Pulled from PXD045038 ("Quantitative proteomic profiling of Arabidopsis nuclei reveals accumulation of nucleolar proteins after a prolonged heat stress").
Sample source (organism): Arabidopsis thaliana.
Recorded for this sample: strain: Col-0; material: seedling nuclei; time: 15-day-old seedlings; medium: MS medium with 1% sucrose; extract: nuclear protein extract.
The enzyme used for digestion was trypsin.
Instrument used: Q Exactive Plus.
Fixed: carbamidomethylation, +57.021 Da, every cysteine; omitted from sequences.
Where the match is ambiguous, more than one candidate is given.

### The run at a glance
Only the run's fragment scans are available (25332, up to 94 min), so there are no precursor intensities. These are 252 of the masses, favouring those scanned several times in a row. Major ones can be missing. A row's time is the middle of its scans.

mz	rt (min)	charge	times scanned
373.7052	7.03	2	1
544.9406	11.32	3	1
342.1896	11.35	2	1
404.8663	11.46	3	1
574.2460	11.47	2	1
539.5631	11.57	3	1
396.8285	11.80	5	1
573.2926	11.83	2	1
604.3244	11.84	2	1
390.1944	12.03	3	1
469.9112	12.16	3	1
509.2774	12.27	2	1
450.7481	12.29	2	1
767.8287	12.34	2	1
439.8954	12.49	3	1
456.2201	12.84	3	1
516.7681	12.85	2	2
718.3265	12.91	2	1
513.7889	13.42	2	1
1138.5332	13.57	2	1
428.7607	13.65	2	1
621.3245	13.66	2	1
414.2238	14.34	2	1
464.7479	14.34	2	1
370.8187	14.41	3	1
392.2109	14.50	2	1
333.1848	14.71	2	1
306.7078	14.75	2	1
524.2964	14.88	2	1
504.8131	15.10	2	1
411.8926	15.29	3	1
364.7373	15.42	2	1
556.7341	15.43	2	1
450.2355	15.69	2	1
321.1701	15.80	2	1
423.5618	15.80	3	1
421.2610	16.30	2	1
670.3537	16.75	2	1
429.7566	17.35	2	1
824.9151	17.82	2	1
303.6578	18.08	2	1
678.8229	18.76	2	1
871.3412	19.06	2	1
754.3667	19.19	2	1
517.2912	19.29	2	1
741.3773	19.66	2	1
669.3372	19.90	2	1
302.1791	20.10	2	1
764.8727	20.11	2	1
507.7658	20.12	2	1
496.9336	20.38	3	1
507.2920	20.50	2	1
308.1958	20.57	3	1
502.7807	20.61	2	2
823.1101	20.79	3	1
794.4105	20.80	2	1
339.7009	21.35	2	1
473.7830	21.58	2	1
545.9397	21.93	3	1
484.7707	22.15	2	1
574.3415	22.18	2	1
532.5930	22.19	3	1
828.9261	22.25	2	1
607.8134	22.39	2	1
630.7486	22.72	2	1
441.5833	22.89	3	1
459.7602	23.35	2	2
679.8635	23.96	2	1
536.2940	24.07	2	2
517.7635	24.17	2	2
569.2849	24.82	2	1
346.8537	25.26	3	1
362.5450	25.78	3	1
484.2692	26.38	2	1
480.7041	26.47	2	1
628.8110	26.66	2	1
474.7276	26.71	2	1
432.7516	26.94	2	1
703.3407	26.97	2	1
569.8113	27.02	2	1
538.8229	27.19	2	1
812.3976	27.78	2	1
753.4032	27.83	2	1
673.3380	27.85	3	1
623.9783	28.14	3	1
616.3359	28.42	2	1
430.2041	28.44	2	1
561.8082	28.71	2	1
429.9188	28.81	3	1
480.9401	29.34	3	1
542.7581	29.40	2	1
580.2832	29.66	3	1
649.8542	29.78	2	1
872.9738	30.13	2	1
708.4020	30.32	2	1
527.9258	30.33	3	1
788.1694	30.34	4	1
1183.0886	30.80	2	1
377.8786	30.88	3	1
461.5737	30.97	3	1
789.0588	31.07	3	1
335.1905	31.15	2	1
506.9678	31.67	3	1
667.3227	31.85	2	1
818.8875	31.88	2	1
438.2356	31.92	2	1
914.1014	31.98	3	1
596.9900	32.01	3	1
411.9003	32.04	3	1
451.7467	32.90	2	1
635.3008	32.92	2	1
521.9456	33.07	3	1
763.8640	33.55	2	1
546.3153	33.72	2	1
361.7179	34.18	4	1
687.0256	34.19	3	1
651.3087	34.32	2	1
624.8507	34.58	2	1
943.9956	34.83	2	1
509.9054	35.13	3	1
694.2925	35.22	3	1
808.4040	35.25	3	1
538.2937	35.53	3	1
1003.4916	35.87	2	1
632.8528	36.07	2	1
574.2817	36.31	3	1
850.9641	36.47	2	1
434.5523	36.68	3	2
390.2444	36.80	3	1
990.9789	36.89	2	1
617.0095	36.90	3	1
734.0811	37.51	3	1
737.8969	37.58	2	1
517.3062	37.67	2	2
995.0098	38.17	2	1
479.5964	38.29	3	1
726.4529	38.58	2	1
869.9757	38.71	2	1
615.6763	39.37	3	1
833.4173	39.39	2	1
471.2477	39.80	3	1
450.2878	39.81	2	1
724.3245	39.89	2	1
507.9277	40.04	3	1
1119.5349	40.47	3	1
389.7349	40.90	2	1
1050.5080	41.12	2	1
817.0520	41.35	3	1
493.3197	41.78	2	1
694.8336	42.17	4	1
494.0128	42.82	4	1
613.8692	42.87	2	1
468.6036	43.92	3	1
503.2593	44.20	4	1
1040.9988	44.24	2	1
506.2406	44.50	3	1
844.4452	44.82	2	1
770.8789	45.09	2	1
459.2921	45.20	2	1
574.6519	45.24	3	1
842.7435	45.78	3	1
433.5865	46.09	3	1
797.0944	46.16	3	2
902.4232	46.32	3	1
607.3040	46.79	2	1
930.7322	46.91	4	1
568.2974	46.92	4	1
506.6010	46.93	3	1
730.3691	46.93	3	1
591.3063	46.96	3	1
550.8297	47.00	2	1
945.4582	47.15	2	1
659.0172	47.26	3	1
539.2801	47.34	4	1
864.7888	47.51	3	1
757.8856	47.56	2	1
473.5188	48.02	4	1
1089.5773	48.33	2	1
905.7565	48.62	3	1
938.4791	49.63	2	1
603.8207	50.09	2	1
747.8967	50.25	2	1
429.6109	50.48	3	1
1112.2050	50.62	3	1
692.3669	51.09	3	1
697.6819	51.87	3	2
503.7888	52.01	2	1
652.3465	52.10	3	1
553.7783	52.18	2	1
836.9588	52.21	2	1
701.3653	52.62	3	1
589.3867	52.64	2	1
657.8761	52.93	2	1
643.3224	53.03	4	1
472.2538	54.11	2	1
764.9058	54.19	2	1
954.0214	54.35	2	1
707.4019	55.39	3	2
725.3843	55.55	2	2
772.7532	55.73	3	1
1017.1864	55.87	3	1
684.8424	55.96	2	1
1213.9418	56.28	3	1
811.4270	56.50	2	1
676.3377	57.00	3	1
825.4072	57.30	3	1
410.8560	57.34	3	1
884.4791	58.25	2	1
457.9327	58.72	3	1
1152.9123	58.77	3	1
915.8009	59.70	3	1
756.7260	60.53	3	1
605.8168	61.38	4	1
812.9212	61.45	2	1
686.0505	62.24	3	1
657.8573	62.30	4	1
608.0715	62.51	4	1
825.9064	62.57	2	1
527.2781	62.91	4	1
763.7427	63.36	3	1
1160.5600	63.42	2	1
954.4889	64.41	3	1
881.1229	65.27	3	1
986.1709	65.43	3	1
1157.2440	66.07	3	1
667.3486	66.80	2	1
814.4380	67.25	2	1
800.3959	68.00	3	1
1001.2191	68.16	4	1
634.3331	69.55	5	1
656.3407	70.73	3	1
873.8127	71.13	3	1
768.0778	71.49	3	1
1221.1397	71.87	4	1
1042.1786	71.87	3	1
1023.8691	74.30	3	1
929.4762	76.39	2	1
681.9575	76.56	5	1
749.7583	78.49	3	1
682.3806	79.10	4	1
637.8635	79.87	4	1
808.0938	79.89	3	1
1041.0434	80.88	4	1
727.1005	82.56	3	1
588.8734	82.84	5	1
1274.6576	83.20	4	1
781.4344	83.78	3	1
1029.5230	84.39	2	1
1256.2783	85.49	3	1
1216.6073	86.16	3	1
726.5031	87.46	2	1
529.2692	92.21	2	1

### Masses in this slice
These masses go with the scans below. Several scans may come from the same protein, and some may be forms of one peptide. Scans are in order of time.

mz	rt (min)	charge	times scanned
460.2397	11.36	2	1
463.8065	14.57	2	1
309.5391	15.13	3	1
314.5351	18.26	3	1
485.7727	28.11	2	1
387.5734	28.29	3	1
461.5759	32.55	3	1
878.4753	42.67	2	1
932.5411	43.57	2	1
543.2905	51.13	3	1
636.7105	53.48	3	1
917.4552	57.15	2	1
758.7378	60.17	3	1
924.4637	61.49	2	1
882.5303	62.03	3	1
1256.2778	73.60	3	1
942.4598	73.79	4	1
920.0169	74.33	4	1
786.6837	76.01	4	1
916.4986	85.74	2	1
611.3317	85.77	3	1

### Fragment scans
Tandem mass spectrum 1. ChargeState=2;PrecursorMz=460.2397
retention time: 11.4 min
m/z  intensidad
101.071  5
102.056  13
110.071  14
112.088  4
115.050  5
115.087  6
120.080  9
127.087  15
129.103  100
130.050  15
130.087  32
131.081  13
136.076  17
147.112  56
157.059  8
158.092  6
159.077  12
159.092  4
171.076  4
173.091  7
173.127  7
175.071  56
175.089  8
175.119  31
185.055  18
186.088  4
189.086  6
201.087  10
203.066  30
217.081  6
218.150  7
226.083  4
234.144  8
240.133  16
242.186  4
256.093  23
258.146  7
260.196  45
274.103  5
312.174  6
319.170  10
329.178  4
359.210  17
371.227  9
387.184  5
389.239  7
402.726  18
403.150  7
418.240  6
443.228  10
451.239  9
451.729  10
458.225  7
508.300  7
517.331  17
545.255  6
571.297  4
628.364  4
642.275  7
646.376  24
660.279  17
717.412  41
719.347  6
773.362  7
Proposed peptides:
1. DSAEKELK, confident
Source protein: Glyceraldehyde-3-phosphate dehydrogenase GAPA1, chloroplastic (GAPA1, P25856)
Fragment ions: {"102.056": "E immonium", "129.103": "y1-H2O", "130.087": "y1-NH3", "131.081": "int SA-CO", "147.112": "y1", "159.077": "int SA", "173.091": "int AE-CO", "175.071": "a2", "185.055": "b2-H2O", "201.087": "int AE", "203.066": "b2", "240.133": "int EK-H2O", "242.186": "y2-H2O", "256.093": "b3-H2O", "258.146": "int EK", "260.196": "y2", "274.103": "b3", "329.178": "int AEK", "359.210": "y6++", "371.227": "y3-H2O", "387.184": "b7++", "389.239": "y3", "402.726": "y7++", "403.150": "b4", "451.239": "p-H2O++", "451.729": "p-NH3++", "458.225": "int AEKE", "517.331": "y4", "628.364": "y5-H2O", "642.275": "b6-H2O", "646.376": "y5", "660.279": "b6", "717.412": "y6", "773.362": "b7"}

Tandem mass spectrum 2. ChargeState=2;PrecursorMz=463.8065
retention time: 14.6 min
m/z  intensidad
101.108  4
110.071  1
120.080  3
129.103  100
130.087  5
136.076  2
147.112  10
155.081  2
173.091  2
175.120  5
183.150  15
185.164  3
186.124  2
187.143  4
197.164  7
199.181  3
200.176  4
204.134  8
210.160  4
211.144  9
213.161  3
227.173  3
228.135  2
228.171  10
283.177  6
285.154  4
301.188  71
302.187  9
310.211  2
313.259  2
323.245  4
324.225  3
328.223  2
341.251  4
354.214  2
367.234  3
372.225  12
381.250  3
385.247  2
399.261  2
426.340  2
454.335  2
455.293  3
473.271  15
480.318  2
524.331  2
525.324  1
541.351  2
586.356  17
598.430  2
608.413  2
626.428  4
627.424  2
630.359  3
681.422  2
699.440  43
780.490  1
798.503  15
Proposed peptides:
1. KVIITAPGK, possible
2. KVLITAPGK, possible
The sequence fits with Ile and with Leu.
Source protein: Glyceraldehyde-3-phosphate dehydrogenase GAPA1, chloroplastic (GAPA1, P25856) (or a close relative)
Fragment ions (first sequence): {"101.108": "a1", "129.103": "y1-H2O", "130.087": "y1-NH3", "147.112": "y1", "155.081": "int PG", "173.091": "int TA", "185.164": "int VI-CO", "186.124": "y2-H2O", "199.181": "int II-CO", "200.176": "a2", "204.134": "y2", "210.160": "b2-H2O", "211.144": "b2-NH3", "213.161": "int VI", "227.173": "int II", "228.135": "y5-H2O++", "228.171": "b2", "283.177": "y3-H2O", "301.188": "y3", "310.211": "int IIT-H2O", "313.259": "a3", "323.245": "b3-H2O", "324.225": "b3-NH3", "328.223": "int IIT", "341.251": "b3", "354.214": "y4-H2O", "372.225": "y4", "399.261": "int IITA", "454.335": "b4", "455.293": "p-NH3++", "473.271": "y5", "586.356": "y6", "598.430": "a6", "608.413": "b6-H2O", "626.428": "b6", "681.422": "y7-H2O", "699.440": "y7", "780.490": "b8", "798.503": "y8"}

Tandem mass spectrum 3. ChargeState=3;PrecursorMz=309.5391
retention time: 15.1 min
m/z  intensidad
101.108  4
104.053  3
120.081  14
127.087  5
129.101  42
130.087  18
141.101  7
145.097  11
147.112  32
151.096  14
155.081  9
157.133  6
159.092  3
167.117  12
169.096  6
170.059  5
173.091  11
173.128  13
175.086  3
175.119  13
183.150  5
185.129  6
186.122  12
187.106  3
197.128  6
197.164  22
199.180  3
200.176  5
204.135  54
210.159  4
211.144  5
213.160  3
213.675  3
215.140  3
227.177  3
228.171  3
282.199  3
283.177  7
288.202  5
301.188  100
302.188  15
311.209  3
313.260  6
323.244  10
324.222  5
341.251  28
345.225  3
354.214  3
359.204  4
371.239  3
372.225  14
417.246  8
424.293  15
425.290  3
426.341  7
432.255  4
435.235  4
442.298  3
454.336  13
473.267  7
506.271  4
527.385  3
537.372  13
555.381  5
Proposed peptides:
1. KVIITAPGK, possible
2. KVLITAPGK, possible
The sequence fits with Ile and with Leu.
Source protein: Glyceraldehyde-3-phosphate dehydrogenase GAPA1, chloroplastic (GAPA1, P25856) (or a close relative)
Fragment ions (first sequence): {"101.108": "a1", "127.087": "int PG-CO", "129.101": "y1-H2O", "130.087": "y1-NH3", "141.101": "int AP-CO", "145.097": "int TA-CO", "147.112": "y1", "151.096": "y3++", "155.081": "int PG", "169.096": "int AP", "173.091": "int TA", "186.122": "y2-H2O", "187.106": "y2-NH3", "197.128": "int IT-H2O", "199.180": "int II-CO", "200.176": "a2", "204.135": "y2", "210.159": "b2-H2O", "211.144": "b2-NH3", "213.160": "int VI", "215.140": "int IT", "227.177": "int II", "228.171": "b2", "283.177": "y3-H2O", "301.188": "y3", "313.260": "a3", "323.244": "b3-H2O", "324.222": "b3-NH3", "341.251": "b3", "354.214": "y4-H2O", "372.225": "y4", "426.341": "a4", "454.336": "b4", "473.267": "y5", "527.385": "a5", "537.372": "b5-H2O", "555.381": "b5"}

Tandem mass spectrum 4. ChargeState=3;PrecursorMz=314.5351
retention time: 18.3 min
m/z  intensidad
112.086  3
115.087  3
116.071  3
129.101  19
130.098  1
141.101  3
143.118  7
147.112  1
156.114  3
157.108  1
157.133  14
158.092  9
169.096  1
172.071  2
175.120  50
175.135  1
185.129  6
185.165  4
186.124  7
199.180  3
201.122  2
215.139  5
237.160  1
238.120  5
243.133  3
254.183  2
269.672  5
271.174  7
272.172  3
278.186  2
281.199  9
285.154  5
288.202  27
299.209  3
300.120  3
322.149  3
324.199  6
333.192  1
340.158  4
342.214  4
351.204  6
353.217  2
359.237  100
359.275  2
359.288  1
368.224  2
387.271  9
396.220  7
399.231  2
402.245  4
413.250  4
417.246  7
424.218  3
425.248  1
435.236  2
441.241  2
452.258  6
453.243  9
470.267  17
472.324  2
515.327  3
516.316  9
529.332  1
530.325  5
Proposed peptides:
1. GKLNGIALR, confident
Source protein: Glyceraldehyde-3-phosphate dehydrogenase GAPA1, chloroplastic (GAPA1, P25856) (or a close relative)
Fragment ions: {"112.086": "R-NH3 immonium", "141.101": "b3-H2O++", "157.108": "y1-H2O", "157.133": "int IA-CO", "158.092": "y1-NH3", "169.096": "b2-NH3", "172.071": "int NG", "175.120": "y1", "185.129": "int IA", "186.124": "b2", "271.174": "y2-NH3", "281.199": "b3-H2O", "285.154": "int LNG", "288.202": "y2", "299.209": "b3", "342.214": "y3-NH3", "359.237": "y3", "396.220": "b4-NH3", "413.250": "b4", "452.258": "b5-H2O", "453.243": "b5-NH3", "470.267": "b5", "472.324": "y4"}

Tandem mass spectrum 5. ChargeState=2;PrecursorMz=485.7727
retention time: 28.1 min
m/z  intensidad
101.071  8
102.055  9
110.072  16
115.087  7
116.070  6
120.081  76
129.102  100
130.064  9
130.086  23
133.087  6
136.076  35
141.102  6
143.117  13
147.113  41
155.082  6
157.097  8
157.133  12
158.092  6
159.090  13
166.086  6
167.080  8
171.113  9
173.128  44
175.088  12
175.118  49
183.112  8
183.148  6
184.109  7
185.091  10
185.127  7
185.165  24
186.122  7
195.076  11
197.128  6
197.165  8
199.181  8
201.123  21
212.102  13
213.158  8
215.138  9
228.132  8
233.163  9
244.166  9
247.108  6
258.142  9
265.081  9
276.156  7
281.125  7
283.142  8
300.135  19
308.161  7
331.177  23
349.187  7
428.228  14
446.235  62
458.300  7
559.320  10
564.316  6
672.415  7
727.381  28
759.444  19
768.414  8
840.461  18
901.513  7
Proposed peptides:
1. NPSLLPW[+15.9949]K, likely
Source protein: Glyceraldehyde-3-phosphate dehydrogenase GAPA1, chloroplastic (GAPA1, P25856), if the peptide is right
Fragment ions: {"129.102": "y1-H2O", "130.086": "y1-NH3", "147.113": "y1", "159.090": "W immonium", "184.109": "a2", "195.076": "b2-NH3", "212.102": "b2", "281.125": "b3-H2O", "331.177": "y2-H2O", "349.187": "y2", "428.228": "y3-H2O", "446.235": "y3", "559.320": "y4", "672.415": "y5", "759.444": "y6"}

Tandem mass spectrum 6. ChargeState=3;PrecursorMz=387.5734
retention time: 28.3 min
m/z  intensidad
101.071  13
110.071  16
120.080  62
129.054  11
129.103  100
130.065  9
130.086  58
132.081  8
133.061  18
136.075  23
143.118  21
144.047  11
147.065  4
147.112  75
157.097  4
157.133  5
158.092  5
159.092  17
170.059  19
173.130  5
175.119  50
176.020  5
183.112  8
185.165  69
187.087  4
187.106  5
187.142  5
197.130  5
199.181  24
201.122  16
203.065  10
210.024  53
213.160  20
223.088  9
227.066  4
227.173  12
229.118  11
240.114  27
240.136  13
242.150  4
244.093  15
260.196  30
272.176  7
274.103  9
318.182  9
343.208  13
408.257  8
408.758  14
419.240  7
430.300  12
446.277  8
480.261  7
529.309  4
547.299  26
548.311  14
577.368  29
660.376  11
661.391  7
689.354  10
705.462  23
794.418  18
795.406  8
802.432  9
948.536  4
Proposed peptides:
1. VLDQKFGIIK, confident
Source protein: Glyceraldehyde-3-phosphate dehydrogenase GAPA1, chloroplastic (GAPA1, P25856) (or a close relative)
Fragment ions: {"101.071": "Q immonium", "120.080": "F immonium", "129.103": "y1-H2O", "130.086": "y1-NH3", "147.112": "y1", "185.165": "a2", "187.142": "y3++", "213.160": "b2", "260.196": "y2", "318.182": "int FGI", "430.300": "y4", "446.277": "int KFGI", "577.368": "y5", "705.462": "y6", "948.536": "y8"}

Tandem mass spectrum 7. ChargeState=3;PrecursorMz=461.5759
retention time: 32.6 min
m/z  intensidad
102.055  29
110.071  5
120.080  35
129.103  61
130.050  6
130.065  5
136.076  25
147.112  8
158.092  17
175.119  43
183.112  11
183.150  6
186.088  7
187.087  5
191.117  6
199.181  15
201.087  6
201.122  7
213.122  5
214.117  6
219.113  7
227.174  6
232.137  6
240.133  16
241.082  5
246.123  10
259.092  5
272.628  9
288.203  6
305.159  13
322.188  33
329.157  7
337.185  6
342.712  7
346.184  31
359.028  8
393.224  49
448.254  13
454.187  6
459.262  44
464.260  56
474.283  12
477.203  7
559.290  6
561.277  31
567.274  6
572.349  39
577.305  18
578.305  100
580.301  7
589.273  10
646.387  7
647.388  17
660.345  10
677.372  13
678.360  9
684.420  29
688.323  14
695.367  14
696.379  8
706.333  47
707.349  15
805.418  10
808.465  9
Proposed peptides:
1. KTFAEEVNAAFR, confident
Source protein: Glyceraldehyde-3-phosphate dehydrogenase GAPA1, chloroplastic (GAPA1, P25856) (or a close relative)
Fragment ions: {"102.055": "E immonium", "120.080": "F immonium", "158.092": "y1-NH3", "175.119": "y1", "186.088": "int NA", "191.117": "int FA-CO", "201.087": "int AE", "213.122": "b2-NH3", "214.117": "int VN", "219.113": "int FA", "241.082": "int EE-H2O", "259.092": "int EE", "305.159": "y2-NH3", "322.188": "y2", "393.224": "y3", "448.254": "b4", "464.260": "y4", "559.290": "b5-H2O", "561.277": "y5-NH3", "577.305": "b5", "578.305": "y5", "660.345": "y6-NH3", "677.372": "y6", "688.323": "b6-H2O", "706.333": "b6", "805.418": "b7"}

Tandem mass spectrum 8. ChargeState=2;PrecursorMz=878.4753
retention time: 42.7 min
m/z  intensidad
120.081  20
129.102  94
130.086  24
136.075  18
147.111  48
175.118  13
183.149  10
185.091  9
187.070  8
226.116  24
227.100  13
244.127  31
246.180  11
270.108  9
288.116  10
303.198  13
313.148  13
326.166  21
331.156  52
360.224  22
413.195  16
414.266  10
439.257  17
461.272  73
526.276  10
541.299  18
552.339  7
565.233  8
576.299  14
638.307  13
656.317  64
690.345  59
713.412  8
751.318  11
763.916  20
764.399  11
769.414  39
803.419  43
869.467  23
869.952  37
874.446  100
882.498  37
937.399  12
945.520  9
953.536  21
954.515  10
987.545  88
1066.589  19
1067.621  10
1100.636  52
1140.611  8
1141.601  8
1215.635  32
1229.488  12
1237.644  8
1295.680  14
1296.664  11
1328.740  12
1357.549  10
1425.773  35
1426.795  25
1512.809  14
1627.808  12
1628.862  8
Proposed peptides:
1. KDSPLDIIAINDTGGVK, confident
Source protein: Glyceraldehyde-3-phosphate dehydrogenase GAPA1, chloroplastic (GAPA1, P25856)
Fragment ions: {"129.102": "y1-H2O", "130.086": "y1-NH3", "147.111": "y1", "185.091": "int SP", "226.116": "b2-H2O", "227.100": "b2-NH3", "244.127": "b2", "246.180": "y2", "303.198": "y3", "313.148": "b3-H2O", "331.156": "b3", "360.224": "y4", "439.257": "int PLDI", "461.272": "y5", "541.299": "b5", "552.339": "int PLDII", "576.299": "y6", "638.307": "b6-H2O", "656.317": "b6", "690.345": "y7", "713.412": "y14++", "769.414": "b7", "803.419": "y8", "869.467": "p-H2O++", "869.952": "p-NH3++", "874.446": "y9", "882.498": "b8", "953.536": "b9", "987.545": "y10", "1100.636": "y11", "1215.635": "y12", "1295.680": "b12", "1328.740": "y13", "1425.773": "y14", "1512.809": "y15"}

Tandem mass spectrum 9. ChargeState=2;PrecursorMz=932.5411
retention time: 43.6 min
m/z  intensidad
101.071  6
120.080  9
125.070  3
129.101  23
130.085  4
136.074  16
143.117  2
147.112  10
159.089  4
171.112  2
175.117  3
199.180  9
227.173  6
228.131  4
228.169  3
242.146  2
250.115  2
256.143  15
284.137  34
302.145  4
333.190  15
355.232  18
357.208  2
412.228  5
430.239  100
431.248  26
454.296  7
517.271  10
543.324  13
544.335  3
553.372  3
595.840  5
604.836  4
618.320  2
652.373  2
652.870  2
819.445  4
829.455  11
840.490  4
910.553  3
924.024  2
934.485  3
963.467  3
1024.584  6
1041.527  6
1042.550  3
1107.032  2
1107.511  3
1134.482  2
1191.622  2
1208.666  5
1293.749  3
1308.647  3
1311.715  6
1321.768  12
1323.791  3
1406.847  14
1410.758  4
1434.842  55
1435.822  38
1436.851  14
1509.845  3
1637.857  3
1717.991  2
Proposed peptides:
1. IIQVVSNRNPSLLPWK, confident
Source protein: Glyceraldehyde-3-phosphate dehydrogenase GAPA1, chloroplastic (GAPA1, P25856)
Fragment ions: {"101.071": "Q immonium", "129.101": "y1-H2O", "130.085": "y1-NH3", "147.112": "y1", "159.089": "W immonium", "199.180": "a2", "227.173": "b2", "228.131": "int QV", "256.143": "int PW-CO", "284.137": "int PW", "333.190": "y2", "355.232": "b3", "430.239": "y3", "454.296": "b4", "543.324": "y4", "553.372": "b5", "595.840": "b11-H2O++", "604.836": "b11++", "652.373": "b12-H2O++", "652.870": "b12-NH3++", "819.445": "y14++", "840.490": "y7", "910.553": "b8", "924.024": "p-NH3++", "1024.584": "b9", "1191.622": "b11-NH3", "1208.666": "b11", "1293.749": "a12", "1311.715": "y11", "1321.768": "b12", "1406.847": "a13", "1410.758": "y12", "1434.842": "b13", "1509.845": "y13", "1717.991": "b15"}

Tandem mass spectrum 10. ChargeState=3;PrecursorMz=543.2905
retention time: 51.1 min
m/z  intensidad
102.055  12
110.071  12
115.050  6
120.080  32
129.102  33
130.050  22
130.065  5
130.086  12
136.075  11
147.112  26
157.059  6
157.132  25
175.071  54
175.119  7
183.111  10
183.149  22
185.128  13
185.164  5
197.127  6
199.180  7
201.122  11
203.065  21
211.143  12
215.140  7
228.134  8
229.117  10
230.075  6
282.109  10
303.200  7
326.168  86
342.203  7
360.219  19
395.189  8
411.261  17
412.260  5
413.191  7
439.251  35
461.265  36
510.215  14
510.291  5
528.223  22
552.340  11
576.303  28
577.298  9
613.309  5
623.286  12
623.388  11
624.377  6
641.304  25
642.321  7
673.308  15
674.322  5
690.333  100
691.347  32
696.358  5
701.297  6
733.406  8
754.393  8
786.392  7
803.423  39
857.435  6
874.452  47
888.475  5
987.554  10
Against scan 8, the neutral mass is about 128.09 Da lighter. The peaks in common include that scan's y3, y4, y5, y6, y7, y8, y9 and y10. Moved by the same mass: that scan's b3 to 203.065 (b2 here), b6 to 528.223 (b5 here).
Proposed peptides:
1. DSPLDIIAINDTGGVK, confident
Source protein: Glyceraldehyde-3-phosphate dehydrogenase GAPA1, chloroplastic (GAPA1, P25856)
Fragment ions: {"115.050": "int GG", "129.102": "y1-H2O", "130.086": "y1-NH3", "147.112": "y1", "157.132": "int IA-CO", "175.071": "a2", "183.149": "int PL-CO", "185.128": "int IA", "201.122": "int LD-CO", "203.065": "b2", "211.143": "int PL", "228.134": "int IN", "229.117": "int LD", "230.075": "int ND", "282.109": "b3-H2O", "303.200": "y3", "326.168": "int PLD", "360.219": "y4", "395.189": "b4-H2O", "439.251": "int PLDI", "461.265": "y5", "510.215": "b5-H2O", "528.223": "b5", "576.303": "y6", "641.304": "b6", "673.308": "y7-NH3", "690.333": "y7", "754.393": "b7", "786.392": "y8-NH3", "803.423": "y8", "857.435": "y9-NH3", "874.452": "y9", "987.554": "y10"}

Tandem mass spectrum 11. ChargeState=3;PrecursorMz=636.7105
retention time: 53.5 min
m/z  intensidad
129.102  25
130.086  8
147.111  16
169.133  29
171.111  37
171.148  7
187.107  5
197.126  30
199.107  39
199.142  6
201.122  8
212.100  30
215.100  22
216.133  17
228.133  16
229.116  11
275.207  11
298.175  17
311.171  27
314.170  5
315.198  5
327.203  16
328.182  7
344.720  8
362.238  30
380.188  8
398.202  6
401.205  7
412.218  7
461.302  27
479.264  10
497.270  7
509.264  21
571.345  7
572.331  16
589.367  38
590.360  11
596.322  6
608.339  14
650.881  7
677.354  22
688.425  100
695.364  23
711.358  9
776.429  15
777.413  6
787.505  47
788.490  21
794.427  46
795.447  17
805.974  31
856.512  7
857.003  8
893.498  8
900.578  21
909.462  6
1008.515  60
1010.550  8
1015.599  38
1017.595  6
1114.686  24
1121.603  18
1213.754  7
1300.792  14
Proposed peptides:
1. VPTPNVSVVDLVVQVSKK, confident
Source protein: Glyceraldehyde-3-phosphate dehydrogenase GAPA1, chloroplastic (GAPA1, P25856) (or a close relative)
Fragment ions: {"129.102": "y1-H2O", "130.086": "y1-NH3", "147.111": "y1", "169.133": "a2", "171.111": "int PT-CO", "171.148": "int VV-CO", "187.107": "int VS", "197.126": "b2", "199.107": "int PT", "199.142": "int VV", "201.122": "int DL-CO", "212.100": "int PN", "215.100": "int VD", "216.133": "int SK", "228.133": "int VQ", "229.116": "int DL", "275.207": "y2", "298.175": "b3", "311.171": "int PNV", "314.170": "int VVD", "327.203": "int VVQ", "328.182": "int VDL", "344.720": "y6++", "362.238": "y3", "398.202": "int PNVS", "412.218": "int TPNV", "461.302": "y4", "497.270": "int PNVSV", "509.264": "b5", "571.345": "y5-H2O", "572.331": "y5-NH3", "589.367": "y5", "608.339": "b6", "650.881": "y12++", "677.354": "b7-H2O", "688.425": "y6", "695.364": "b7", "776.429": "b8-H2O", "777.413": "b8-NH3", "787.505": "y7", "794.427": "b8", "805.974": "y15++", "856.512": "y16++", "893.498": "b9", "900.578": "y8", "1008.515": "b10", "1015.599": "y9", "1114.686": "y10", "1121.603": "b11", "1213.754": "y11", "1300.792": "y12"}

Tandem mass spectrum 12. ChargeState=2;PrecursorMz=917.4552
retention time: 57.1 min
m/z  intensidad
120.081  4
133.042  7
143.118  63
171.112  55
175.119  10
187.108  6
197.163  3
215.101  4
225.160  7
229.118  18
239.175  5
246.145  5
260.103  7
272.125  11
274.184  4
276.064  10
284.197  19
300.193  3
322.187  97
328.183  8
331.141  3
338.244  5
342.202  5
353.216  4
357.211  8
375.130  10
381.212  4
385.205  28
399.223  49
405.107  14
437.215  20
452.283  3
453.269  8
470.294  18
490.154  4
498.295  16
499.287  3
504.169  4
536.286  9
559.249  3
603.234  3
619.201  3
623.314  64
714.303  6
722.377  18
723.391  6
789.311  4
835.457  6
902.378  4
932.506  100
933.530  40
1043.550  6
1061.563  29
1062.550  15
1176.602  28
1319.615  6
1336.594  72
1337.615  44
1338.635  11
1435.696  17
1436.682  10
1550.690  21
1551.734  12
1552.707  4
Proposed peptides:
1. GILDVCDEPLVSVDFR, confident
Source protein: Glyceraldehyde-3-phosphate dehydrogenase GAPA1, chloroplastic (GAPA1, P25856) (or a close relative)
Fragment ions: {"120.081": "F immonium", "133.042": "C(cam) immonium", "143.118": "a2", "171.112": "b2", "175.119": "y1", "187.108": "int VS", "215.101": "int DV", "229.118": "int LD", "276.064": "int CD", "284.197": "b3", "300.193": "int LVS", "322.187": "y2", "342.202": "int ILD", "381.212": "b4-H2O", "399.223": "b4", "405.107": "int CDE", "437.215": "y3", "470.294": "a5", "498.295": "b5", "536.286": "y4", "623.314": "y5", "722.377": "y6", "835.457": "y7", "902.378": "b8", "932.506": "y8", "1043.550": "y9-H2O", "1061.563": "y9", "1176.602": "y10", "1319.615": "y11-NH3", "1336.594": "y11", "1435.696": "y12", "1550.690": "y13"}

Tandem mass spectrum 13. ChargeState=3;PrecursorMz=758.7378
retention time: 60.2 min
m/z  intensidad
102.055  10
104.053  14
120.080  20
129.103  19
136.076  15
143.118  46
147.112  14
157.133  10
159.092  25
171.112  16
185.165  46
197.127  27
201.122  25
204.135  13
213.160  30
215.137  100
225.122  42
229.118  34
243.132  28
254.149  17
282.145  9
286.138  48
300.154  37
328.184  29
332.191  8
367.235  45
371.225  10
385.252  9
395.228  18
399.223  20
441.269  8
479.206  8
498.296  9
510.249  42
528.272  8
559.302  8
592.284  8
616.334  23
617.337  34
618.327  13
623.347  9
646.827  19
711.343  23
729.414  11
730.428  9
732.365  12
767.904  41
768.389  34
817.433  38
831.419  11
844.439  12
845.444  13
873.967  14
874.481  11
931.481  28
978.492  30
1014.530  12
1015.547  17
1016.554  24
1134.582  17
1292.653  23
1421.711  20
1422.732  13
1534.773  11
Proposed peptides:
1. ELGIDIVIEGTGVFVDREGAGK, confident
Source protein: Glyceraldehyde-3-phosphate dehydrogenase GAPA1, chloroplastic (GAPA1, P25856)
Fragment ions: {"102.055": "a1", "120.080": "F immonium", "129.103": "y1-H2O", "143.118": "int LG-CO", "147.112": "y1", "171.112": "int LG", "185.165": "int IV-CO", "201.122": "int ID-CO", "204.135": "y2", "213.160": "int IV", "215.137": "a2", "225.122": "b2-H2O", "229.118": "int ID", "243.132": "b2", "282.145": "b3-H2O", "286.138": "int GID", "300.154": "b3", "328.184": "int DIV", "332.191": "y4", "395.228": "b4-H2O", "399.223": "int LGID", "441.269": "int IDIV", "510.249": "b5-H2O", "528.272": "b5", "617.337": "y6", "618.327": "y12++", "623.347": "b6-H2O", "646.827": "y13++", "711.343": "y14++", "732.365": "y7", "767.904": "y15++", "817.433": "y16++", "831.419": "y8", "873.967": "y17++", "931.481": "y18++", "978.492": "y9", "1016.554": "y20++", "1134.582": "y11", "1292.653": "y13", "1421.711": "y14", "1534.773": "y15"}

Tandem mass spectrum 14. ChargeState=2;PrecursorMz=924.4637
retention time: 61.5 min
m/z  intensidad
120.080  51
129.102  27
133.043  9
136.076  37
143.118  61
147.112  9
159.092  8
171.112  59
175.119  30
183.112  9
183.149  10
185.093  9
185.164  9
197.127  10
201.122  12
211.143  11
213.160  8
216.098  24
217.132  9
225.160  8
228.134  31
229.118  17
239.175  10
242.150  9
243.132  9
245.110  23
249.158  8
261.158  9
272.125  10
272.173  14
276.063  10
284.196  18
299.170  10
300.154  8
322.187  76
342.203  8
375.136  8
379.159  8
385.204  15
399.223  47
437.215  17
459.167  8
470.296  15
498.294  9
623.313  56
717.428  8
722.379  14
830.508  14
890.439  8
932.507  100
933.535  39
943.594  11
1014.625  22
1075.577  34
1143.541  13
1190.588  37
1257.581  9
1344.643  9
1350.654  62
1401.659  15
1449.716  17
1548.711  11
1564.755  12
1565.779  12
Compared with scan 12, the neutral mass is about 14.02 Da heavier. Shared peaks include scan 12's b4, b5, y1, y2, y3, y5, y6 and y8. Shifted by that mass: that scan's y9 to 1075.577, y12 to 1449.716.
Proposed peptides:
1. GILDVCDE[+14.0157]PLVSVDFR, probable
Source protein: Glyceraldehyde-3-phosphate dehydrogenase GAPA1, chloroplastic (GAPA1, P25856) (or a close relative)
Fragment ions: {"120.080": "F immonium", "133.043": "C(cam) immonium", "143.118": "a2", "171.112": "b2", "175.119": "y1", "183.149": "int PL-CO", "185.164": "int LV-CO", "201.122": "int LD-CO", "211.143": "int PL", "213.160": "int LV", "229.118": "int LD", "276.063": "int CD", "284.196": "b3", "322.187": "y2", "342.203": "int ILD", "375.136": "int DVC", "399.223": "b4", "437.215": "y3", "470.296": "a5", "498.294": "b5", "623.313": "y5", "722.379": "y6", "932.507": "y8", "1075.577": "y9", "1190.588": "y10", "1350.654": "y11", "1449.716": "y12", "1564.755": "y13"}

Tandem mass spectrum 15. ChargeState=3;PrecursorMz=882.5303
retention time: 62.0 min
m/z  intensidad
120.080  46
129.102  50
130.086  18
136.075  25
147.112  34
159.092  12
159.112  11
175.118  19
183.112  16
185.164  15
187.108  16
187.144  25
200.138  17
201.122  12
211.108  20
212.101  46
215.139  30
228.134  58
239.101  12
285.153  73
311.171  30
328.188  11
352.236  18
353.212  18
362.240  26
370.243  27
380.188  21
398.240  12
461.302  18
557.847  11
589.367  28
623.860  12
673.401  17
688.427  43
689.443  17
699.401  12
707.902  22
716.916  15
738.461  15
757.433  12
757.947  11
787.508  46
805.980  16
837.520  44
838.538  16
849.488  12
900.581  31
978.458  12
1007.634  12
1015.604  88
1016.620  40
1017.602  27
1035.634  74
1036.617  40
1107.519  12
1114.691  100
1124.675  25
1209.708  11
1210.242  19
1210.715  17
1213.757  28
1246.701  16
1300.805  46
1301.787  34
Against scan 11, this peptide measures about 737.46 Da heavier. Shared peaks include scan 11's y6, y7, y8, y9, y10, y11, y12 and y15++. Shifted by that mass: that scan's b3 to 1035.634 (b10 here).
Proposed peptides:
1. LNGIALRVPTPNVSVVDLVVQVSKK, confident
Source protein: Glyceraldehyde-3-phosphate dehydrogenase GAPA1, chloroplastic (GAPA1, P25856) (or a close relative)
Fragment ions: {"129.102": "y1-H2O", "130.086": "y1-NH3", "147.112": "y1", "159.112": "int VS-CO", "187.108": "int VS", "200.138": "a2", "211.108": "b2-NH3", "212.101": "int PN", "228.134": "b2", "285.153": "b3", "311.171": "int PNV", "328.188": "int VDL", "362.240": "y3", "370.243": "a4", "398.240": "b4", "461.302": "y4", "557.847": "y10++", "589.367": "y5", "623.860": "b12++", "673.401": "b13++", "688.427": "y6", "707.902": "b14-H2O++", "716.916": "b14++", "738.461": "b7", "757.433": "b15-H2O++", "757.947": "b15-NH3++", "787.508": "y7", "805.980": "y15++", "837.520": "b8", "900.581": "y8", "1007.634": "a10", "1015.604": "y9", "1017.602": "b10-H2O", "1035.634": "b10", "1114.691": "y10", "1124.675": "y21++", "1209.708": "y23++", "1213.757": "y11", "1300.805": "y12"}

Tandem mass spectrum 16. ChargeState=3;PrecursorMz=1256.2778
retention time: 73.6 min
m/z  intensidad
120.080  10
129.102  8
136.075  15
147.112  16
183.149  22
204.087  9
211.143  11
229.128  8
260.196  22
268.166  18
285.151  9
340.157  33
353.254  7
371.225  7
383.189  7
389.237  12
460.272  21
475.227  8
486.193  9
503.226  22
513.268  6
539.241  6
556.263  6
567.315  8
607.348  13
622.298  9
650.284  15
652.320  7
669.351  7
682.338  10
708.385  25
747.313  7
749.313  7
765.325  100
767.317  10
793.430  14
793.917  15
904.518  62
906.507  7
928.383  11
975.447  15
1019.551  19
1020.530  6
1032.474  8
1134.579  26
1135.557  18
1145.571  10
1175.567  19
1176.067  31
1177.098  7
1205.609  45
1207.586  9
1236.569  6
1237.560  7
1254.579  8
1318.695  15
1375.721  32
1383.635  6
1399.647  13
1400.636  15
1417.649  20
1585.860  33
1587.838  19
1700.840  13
Proposed peptides:
1. INGLDGVGEGNDLYPGGQYFDPLGLADDPVTFAELK, confident
Source protein: Chlorophyll a-b binding protein 3, chloroplastic (LHCB3, Q9S7M0)
Fragment ions: {"120.080": "F immonium", "129.102": "y1-H2O", "136.075": "Y immonium", "147.112": "y1", "183.149": "int PL-CO", "211.143": "int PL", "260.196": "y2", "268.166": "int PLG", "285.151": "b3", "371.225": "y3-H2O", "383.189": "int DPLG", "389.237": "y3", "460.272": "y4", "503.226": "int PGGQY", "513.268": "b5", "567.315": "int PLGLAD", "607.348": "y5", "652.320": "b7-NH3", "669.351": "b7", "708.385": "y6", "793.430": "y15++", "904.518": "y8", "1019.551": "y9", "1134.579": "y10", "1175.567": "y22++", "1176.067": "y22++ 13C", "1205.609": "y11", "1236.569": "b13-H2O", "1237.560": "b13-NH3", "1254.579": "b13", "1318.695": "y12", "1375.721": "y13", "1399.647": "b14-H2O", "1400.636": "b14-NH3", "1417.649": "b14", "1585.860": "y15", "1700.840": "y16"}

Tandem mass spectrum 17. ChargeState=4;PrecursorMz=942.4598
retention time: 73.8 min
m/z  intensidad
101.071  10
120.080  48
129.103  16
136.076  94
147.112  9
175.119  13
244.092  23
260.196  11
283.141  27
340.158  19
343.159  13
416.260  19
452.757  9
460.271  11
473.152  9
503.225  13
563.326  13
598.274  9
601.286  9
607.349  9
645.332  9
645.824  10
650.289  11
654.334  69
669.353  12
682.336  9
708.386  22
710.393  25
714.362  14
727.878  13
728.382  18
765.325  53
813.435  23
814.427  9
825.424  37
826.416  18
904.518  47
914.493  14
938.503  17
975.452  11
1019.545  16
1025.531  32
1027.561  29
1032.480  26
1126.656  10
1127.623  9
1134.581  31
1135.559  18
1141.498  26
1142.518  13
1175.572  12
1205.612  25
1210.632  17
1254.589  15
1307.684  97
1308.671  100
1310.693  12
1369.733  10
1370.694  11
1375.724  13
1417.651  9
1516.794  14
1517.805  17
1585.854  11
The same neutral mass as scan 16, in a different charge state and at about the same time. The peaks in common include that scan's y6, y8, y9, y10, y11, y13, y15 and y22++.
Proposed peptides:
1. INGLDGVGEGNDLYPGGQYFDPLGLADDPVTFAELK, probable
Source protein: Chlorophyll a-b binding protein 3, chloroplastic (LHCB3, Q9S7M0)
Fragment ions: {"101.071": "Q immonium", "120.080": "F immonium", "129.103": "y1-H2O", "136.076": "Y immonium", "147.112": "y1", "244.092": "int GEG", "260.196": "y2", "340.158": "int PGGQ", "343.159": "int NDL", "452.757": "y8++", "460.271": "y4", "503.225": "int PGGQY", "607.349": "y5", "650.289": "int PGGQYF", "669.353": "b7", "708.386": "y6", "904.518": "y8", "1019.545": "y9", "1134.581": "y10", "1141.498": "b12", "1175.572": "y22++", "1205.612": "y11", "1254.589": "b13", "1375.724": "y13", "1417.651": "b14", "1585.854": "y15"}
Probable second peptide in the scan: IKDEDIVTLVDQFPGQSIDFFGALR (3+, m/z 941.82): y1 175.119, y4 416.260, y5 563.326, y6 710.393, b6 714.362, b7 813.435, y7 825.424, y8 938.503, y9 1025.531, b9 1027.561

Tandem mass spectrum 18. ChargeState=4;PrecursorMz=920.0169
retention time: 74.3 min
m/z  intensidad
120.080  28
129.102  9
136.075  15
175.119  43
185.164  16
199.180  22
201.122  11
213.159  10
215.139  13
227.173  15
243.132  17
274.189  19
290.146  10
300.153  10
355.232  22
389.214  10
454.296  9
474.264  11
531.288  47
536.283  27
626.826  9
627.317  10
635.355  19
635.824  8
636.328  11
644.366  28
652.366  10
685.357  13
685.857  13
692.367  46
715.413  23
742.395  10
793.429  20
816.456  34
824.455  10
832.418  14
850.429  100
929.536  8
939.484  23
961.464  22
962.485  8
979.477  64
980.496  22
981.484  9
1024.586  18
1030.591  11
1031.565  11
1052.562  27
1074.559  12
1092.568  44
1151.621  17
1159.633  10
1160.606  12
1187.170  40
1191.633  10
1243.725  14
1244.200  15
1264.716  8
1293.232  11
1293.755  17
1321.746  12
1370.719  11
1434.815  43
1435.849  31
Compared with scan 9, the neutral mass is about 1812.97 Da heavier. The peaks in common include that scan's b2, b3, b4, b9, b12 and b13.
Proposed peptides:
1. IIQVVSNRNPSLLPWKELGIDIVIEGTGVFVDR, confident
Source protein: Glyceraldehyde-3-phosphate dehydrogenase GAPA1, chloroplastic (GAPA1, P25856)
Fragment ions: {"120.080": "F immonium", "175.119": "y1", "185.164": "int IV-CO", "199.180": "a2", "201.122": "int SL", "213.159": "int IV", "215.139": "int EL-CO", "227.173": "b2", "243.132": "int EL", "290.146": "y2", "300.153": "int ELG", "355.232": "b3", "389.214": "y3", "454.296": "b4", "536.283": "y4", "635.355": "y5", "652.366": "b12-H2O++", "692.367": "y6", "793.429": "y7", "832.418": "y8-H2O", "850.429": "y8", "961.464": "y9-H2O", "979.477": "y9", "1024.586": "b9", "1074.559": "y10-H2O", "1092.568": "y10", "1187.170": "b21++", "1191.633": "y11", "1243.725": "b22++", "1293.232": "b23++", "1293.755": "a12", "1321.746": "b12", "1434.815": "b13"}

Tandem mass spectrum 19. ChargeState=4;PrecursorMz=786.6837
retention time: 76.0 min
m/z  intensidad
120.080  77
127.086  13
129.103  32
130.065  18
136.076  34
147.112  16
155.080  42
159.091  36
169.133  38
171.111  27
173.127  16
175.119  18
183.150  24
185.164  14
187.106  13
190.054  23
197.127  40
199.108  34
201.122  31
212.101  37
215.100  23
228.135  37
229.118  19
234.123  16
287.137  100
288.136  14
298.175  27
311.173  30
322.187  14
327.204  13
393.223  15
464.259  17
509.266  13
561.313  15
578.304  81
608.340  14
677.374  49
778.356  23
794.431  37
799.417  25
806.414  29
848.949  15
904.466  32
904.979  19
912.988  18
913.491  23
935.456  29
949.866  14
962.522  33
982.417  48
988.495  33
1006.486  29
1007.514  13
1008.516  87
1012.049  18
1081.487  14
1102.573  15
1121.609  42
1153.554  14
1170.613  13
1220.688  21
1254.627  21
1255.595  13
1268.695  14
Compared with scan 11, the neutral mass is about 1235.60 Da heavier. Shared peaks include scan 11's b2, b3, b5, b6, b8, b10 and b11. Shifted by that mass, divided by the ion's charge: that scan's y6++ to 962.522 (y17++ here), y12++ to 1268.695 (y23++ here).
Proposed peptides:
1. VPTPNVSVVDLVVQVSKKTFAEEVNAAFR, confident
Source protein: Glyceraldehyde-3-phosphate dehydrogenase GAPA1, chloroplastic (GAPA1, P25856) (or a close relative)
Fragment ions: {"120.080": "F immonium", "169.133": "a2", "171.111": "int PT-CO", "175.119": "y1", "187.106": "int VS", "197.127": "b2", "199.108": "int PT", "201.122": "int DL-CO", "212.101": "int PN", "215.100": "int VD", "228.135": "int VQ", "229.118": "int DL", "298.175": "b3", "311.173": "int PNV", "322.187": "y2", "327.204": "int VVQ", "393.223": "y3", "464.259": "y4", "509.266": "b5", "578.304": "y5", "608.340": "b6", "677.374": "y6", "794.431": "b8", "799.417": "y14++", "806.414": "y7", "848.949": "y15++", "904.466": "y16-NH3++", "912.988": "y16++", "913.491": "y16++ 13C", "935.456": "y8", "962.522": "y17++", "988.495": "y9-H2O", "1006.486": "y9", "1008.516": "b10", "1012.049": "y18++", "1121.609": "b11", "1153.554": "y10", "1220.688": "b12", "1254.627": "y11", "1268.695": "y23++"}

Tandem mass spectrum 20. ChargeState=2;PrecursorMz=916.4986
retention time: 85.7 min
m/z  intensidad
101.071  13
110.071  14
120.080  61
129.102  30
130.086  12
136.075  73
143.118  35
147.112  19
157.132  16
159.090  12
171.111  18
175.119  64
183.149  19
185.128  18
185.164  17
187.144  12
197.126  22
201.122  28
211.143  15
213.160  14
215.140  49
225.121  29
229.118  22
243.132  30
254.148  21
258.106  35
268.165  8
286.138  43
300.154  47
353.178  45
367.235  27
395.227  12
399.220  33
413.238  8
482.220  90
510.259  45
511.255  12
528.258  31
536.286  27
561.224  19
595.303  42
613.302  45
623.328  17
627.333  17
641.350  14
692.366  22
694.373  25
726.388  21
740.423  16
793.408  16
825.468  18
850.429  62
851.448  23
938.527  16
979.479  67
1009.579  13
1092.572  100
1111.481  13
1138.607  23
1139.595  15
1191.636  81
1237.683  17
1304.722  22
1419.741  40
Proposed peptides:
1. ELGIDIVIEGTGVFVDR, possible
2. ELGIDLVIEGTGVFVDR, possible
The sequence fits with Ile and with Leu.
Source protein: Glyceraldehyde-3-phosphate dehydrogenase GAPA1, chloroplastic (GAPA1, P25856) (or a close relative)
Fragment ions (first sequence): {"120.080": "F immonium", "143.118": "int LG-CO", "171.111": "int LG", "175.119": "y1", "185.164": "int IV-CO", "201.122": "int ID-CO", "213.160": "int IV", "215.140": "a2", "225.121": "b2-H2O", "229.118": "int ID", "243.132": "b2", "286.138": "int GID", "300.154": "b3", "395.227": "b4-H2O", "399.220": "int LGID", "413.238": "b4", "510.259": "b5-H2O", "528.258": "b5", "536.286": "y4", "623.328": "b6-H2O", "641.350": "b6", "692.366": "y6", "740.423": "b7", "793.408": "y7", "850.429": "y8", "979.479": "y9", "1092.572": "y10", "1191.636": "y11", "1304.722": "y12", "1419.741": "y13"}

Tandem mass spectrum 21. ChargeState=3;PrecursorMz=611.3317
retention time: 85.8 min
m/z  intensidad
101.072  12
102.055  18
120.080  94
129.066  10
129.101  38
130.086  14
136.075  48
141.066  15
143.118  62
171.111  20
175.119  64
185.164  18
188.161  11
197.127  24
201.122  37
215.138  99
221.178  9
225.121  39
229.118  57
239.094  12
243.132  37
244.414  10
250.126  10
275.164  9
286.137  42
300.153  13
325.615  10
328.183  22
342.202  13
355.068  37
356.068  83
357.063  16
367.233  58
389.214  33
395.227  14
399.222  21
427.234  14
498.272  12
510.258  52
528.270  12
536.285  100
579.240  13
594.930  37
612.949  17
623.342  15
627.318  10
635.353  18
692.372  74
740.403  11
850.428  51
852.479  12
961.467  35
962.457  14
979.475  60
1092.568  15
Proposed peptides:
1. ELGIDIVIEGTGVFVDR, possible
2. ELGIDLVIEGTGVFVDR, possible
The sequence fits with Ile and with Leu.
Source protein: Glyceraldehyde-3-phosphate dehydrogenase GAPA1, chloroplastic (GAPA1, P25856) (or a close relative)
Fragment ions (first sequence): {"102.055": "a1", "120.080": "F immonium", "143.118": "int LG-CO", "171.111": "int LG", "175.119": "y1", "201.122": "int ID-CO", "215.138": "a2", "225.121": "b2-H2O", "229.118": "int ID", "243.132": "b2", "286.137": "int GID", "300.153": "b3", "342.202": "int IDI", "389.214": "y3", "395.227": "b4-H2O", "399.222": "int LGID", "510.258": "b5-H2O", "528.270": "b5", "536.285": "y4", "623.342": "b6-H2O", "635.353": "y5", "692.372": "y6", "850.428": "y8", "961.467": "y9-H2O", "962.457": "y9-NH3", "979.475": "y9", "1092.568": "y10"}

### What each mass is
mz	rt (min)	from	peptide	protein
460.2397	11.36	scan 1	DSAEKELK	GAPA1
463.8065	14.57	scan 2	KVIITAPGK (I or L uncertain)	GAPA1 (or a close relative)
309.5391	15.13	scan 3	KVIITAPGK (I or L uncertain)	GAPA1 (or a close relative)
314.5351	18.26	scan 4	GKLNGIALR	GAPA1 (or a close relative)
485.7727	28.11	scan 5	NPSLLPW[+15.9949]K (uncertain)	GAPA1, if the peptide is right
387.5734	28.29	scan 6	VLDQKFGIIK	GAPA1 (or a close relative)
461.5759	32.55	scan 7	KTFAEEVNAAFR	GAPA1 (or a close relative)
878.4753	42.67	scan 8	KDSPLDIIAINDTGGVK	GAPA1
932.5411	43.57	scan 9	IIQVVSNRNPSLLPWK	GAPA1
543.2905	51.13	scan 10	DSPLDIIAINDTGGVK	GAPA1
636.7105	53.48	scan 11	VPTPNVSVVDLVVQVSKK	GAPA1 (or a close relative)
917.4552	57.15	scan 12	GILDVCDEPLVSVDFR	GAPA1 (or a close relative)
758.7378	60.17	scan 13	ELGIDIVIEGTGVFVDREGAGK	GAPA1
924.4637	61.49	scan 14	GILDVCDE[+14.0157]PLVSVDFR	GAPA1 (or a close relative)
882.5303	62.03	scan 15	LNGIALRVPTPNVSVVDLVVQVSKK	GAPA1 (or a close relative)
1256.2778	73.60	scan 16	INGLDGVGEGNDLYPGGQYFDPLGLADDPVTFAELK	LHCB3
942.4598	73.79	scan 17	INGLDGVGEGNDLYPGGQYFDPLGLADDPVTFAELK	LHCB3
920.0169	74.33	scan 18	IIQVVSNRNPSLLPWKELGIDIVIEGTGVFVDR	GAPA1
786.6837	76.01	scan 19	VPTPNVSVVDLVVQVSKKTFAEEVNAAFR	GAPA1 (or a close relative)
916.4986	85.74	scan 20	ELGIDIVIEGTGVFVDR (I or L uncertain)	GAPA1 (or a close relative)
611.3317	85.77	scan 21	ELGIDIVIEGTGVFVDR (I or L uncertain)	GAPA1 (or a close relative)

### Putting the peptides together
- Scans 1, 2, 3, 4, 6, 7, 8, 9, 10, 11, 12, 13, 14, 15, 18, 19, 20 and 21: 15 peptides of Glyceraldehyde-3-phosphate dehydrogenase GAPA1, chloroplastic (GAPA1, P25856). These scans cover residues 84-100, 133-170, 178-186, 224-233 and 286-347 of its 396 residues. 9 of the peptides could also come from a close relative. Scan 5 may belong here too.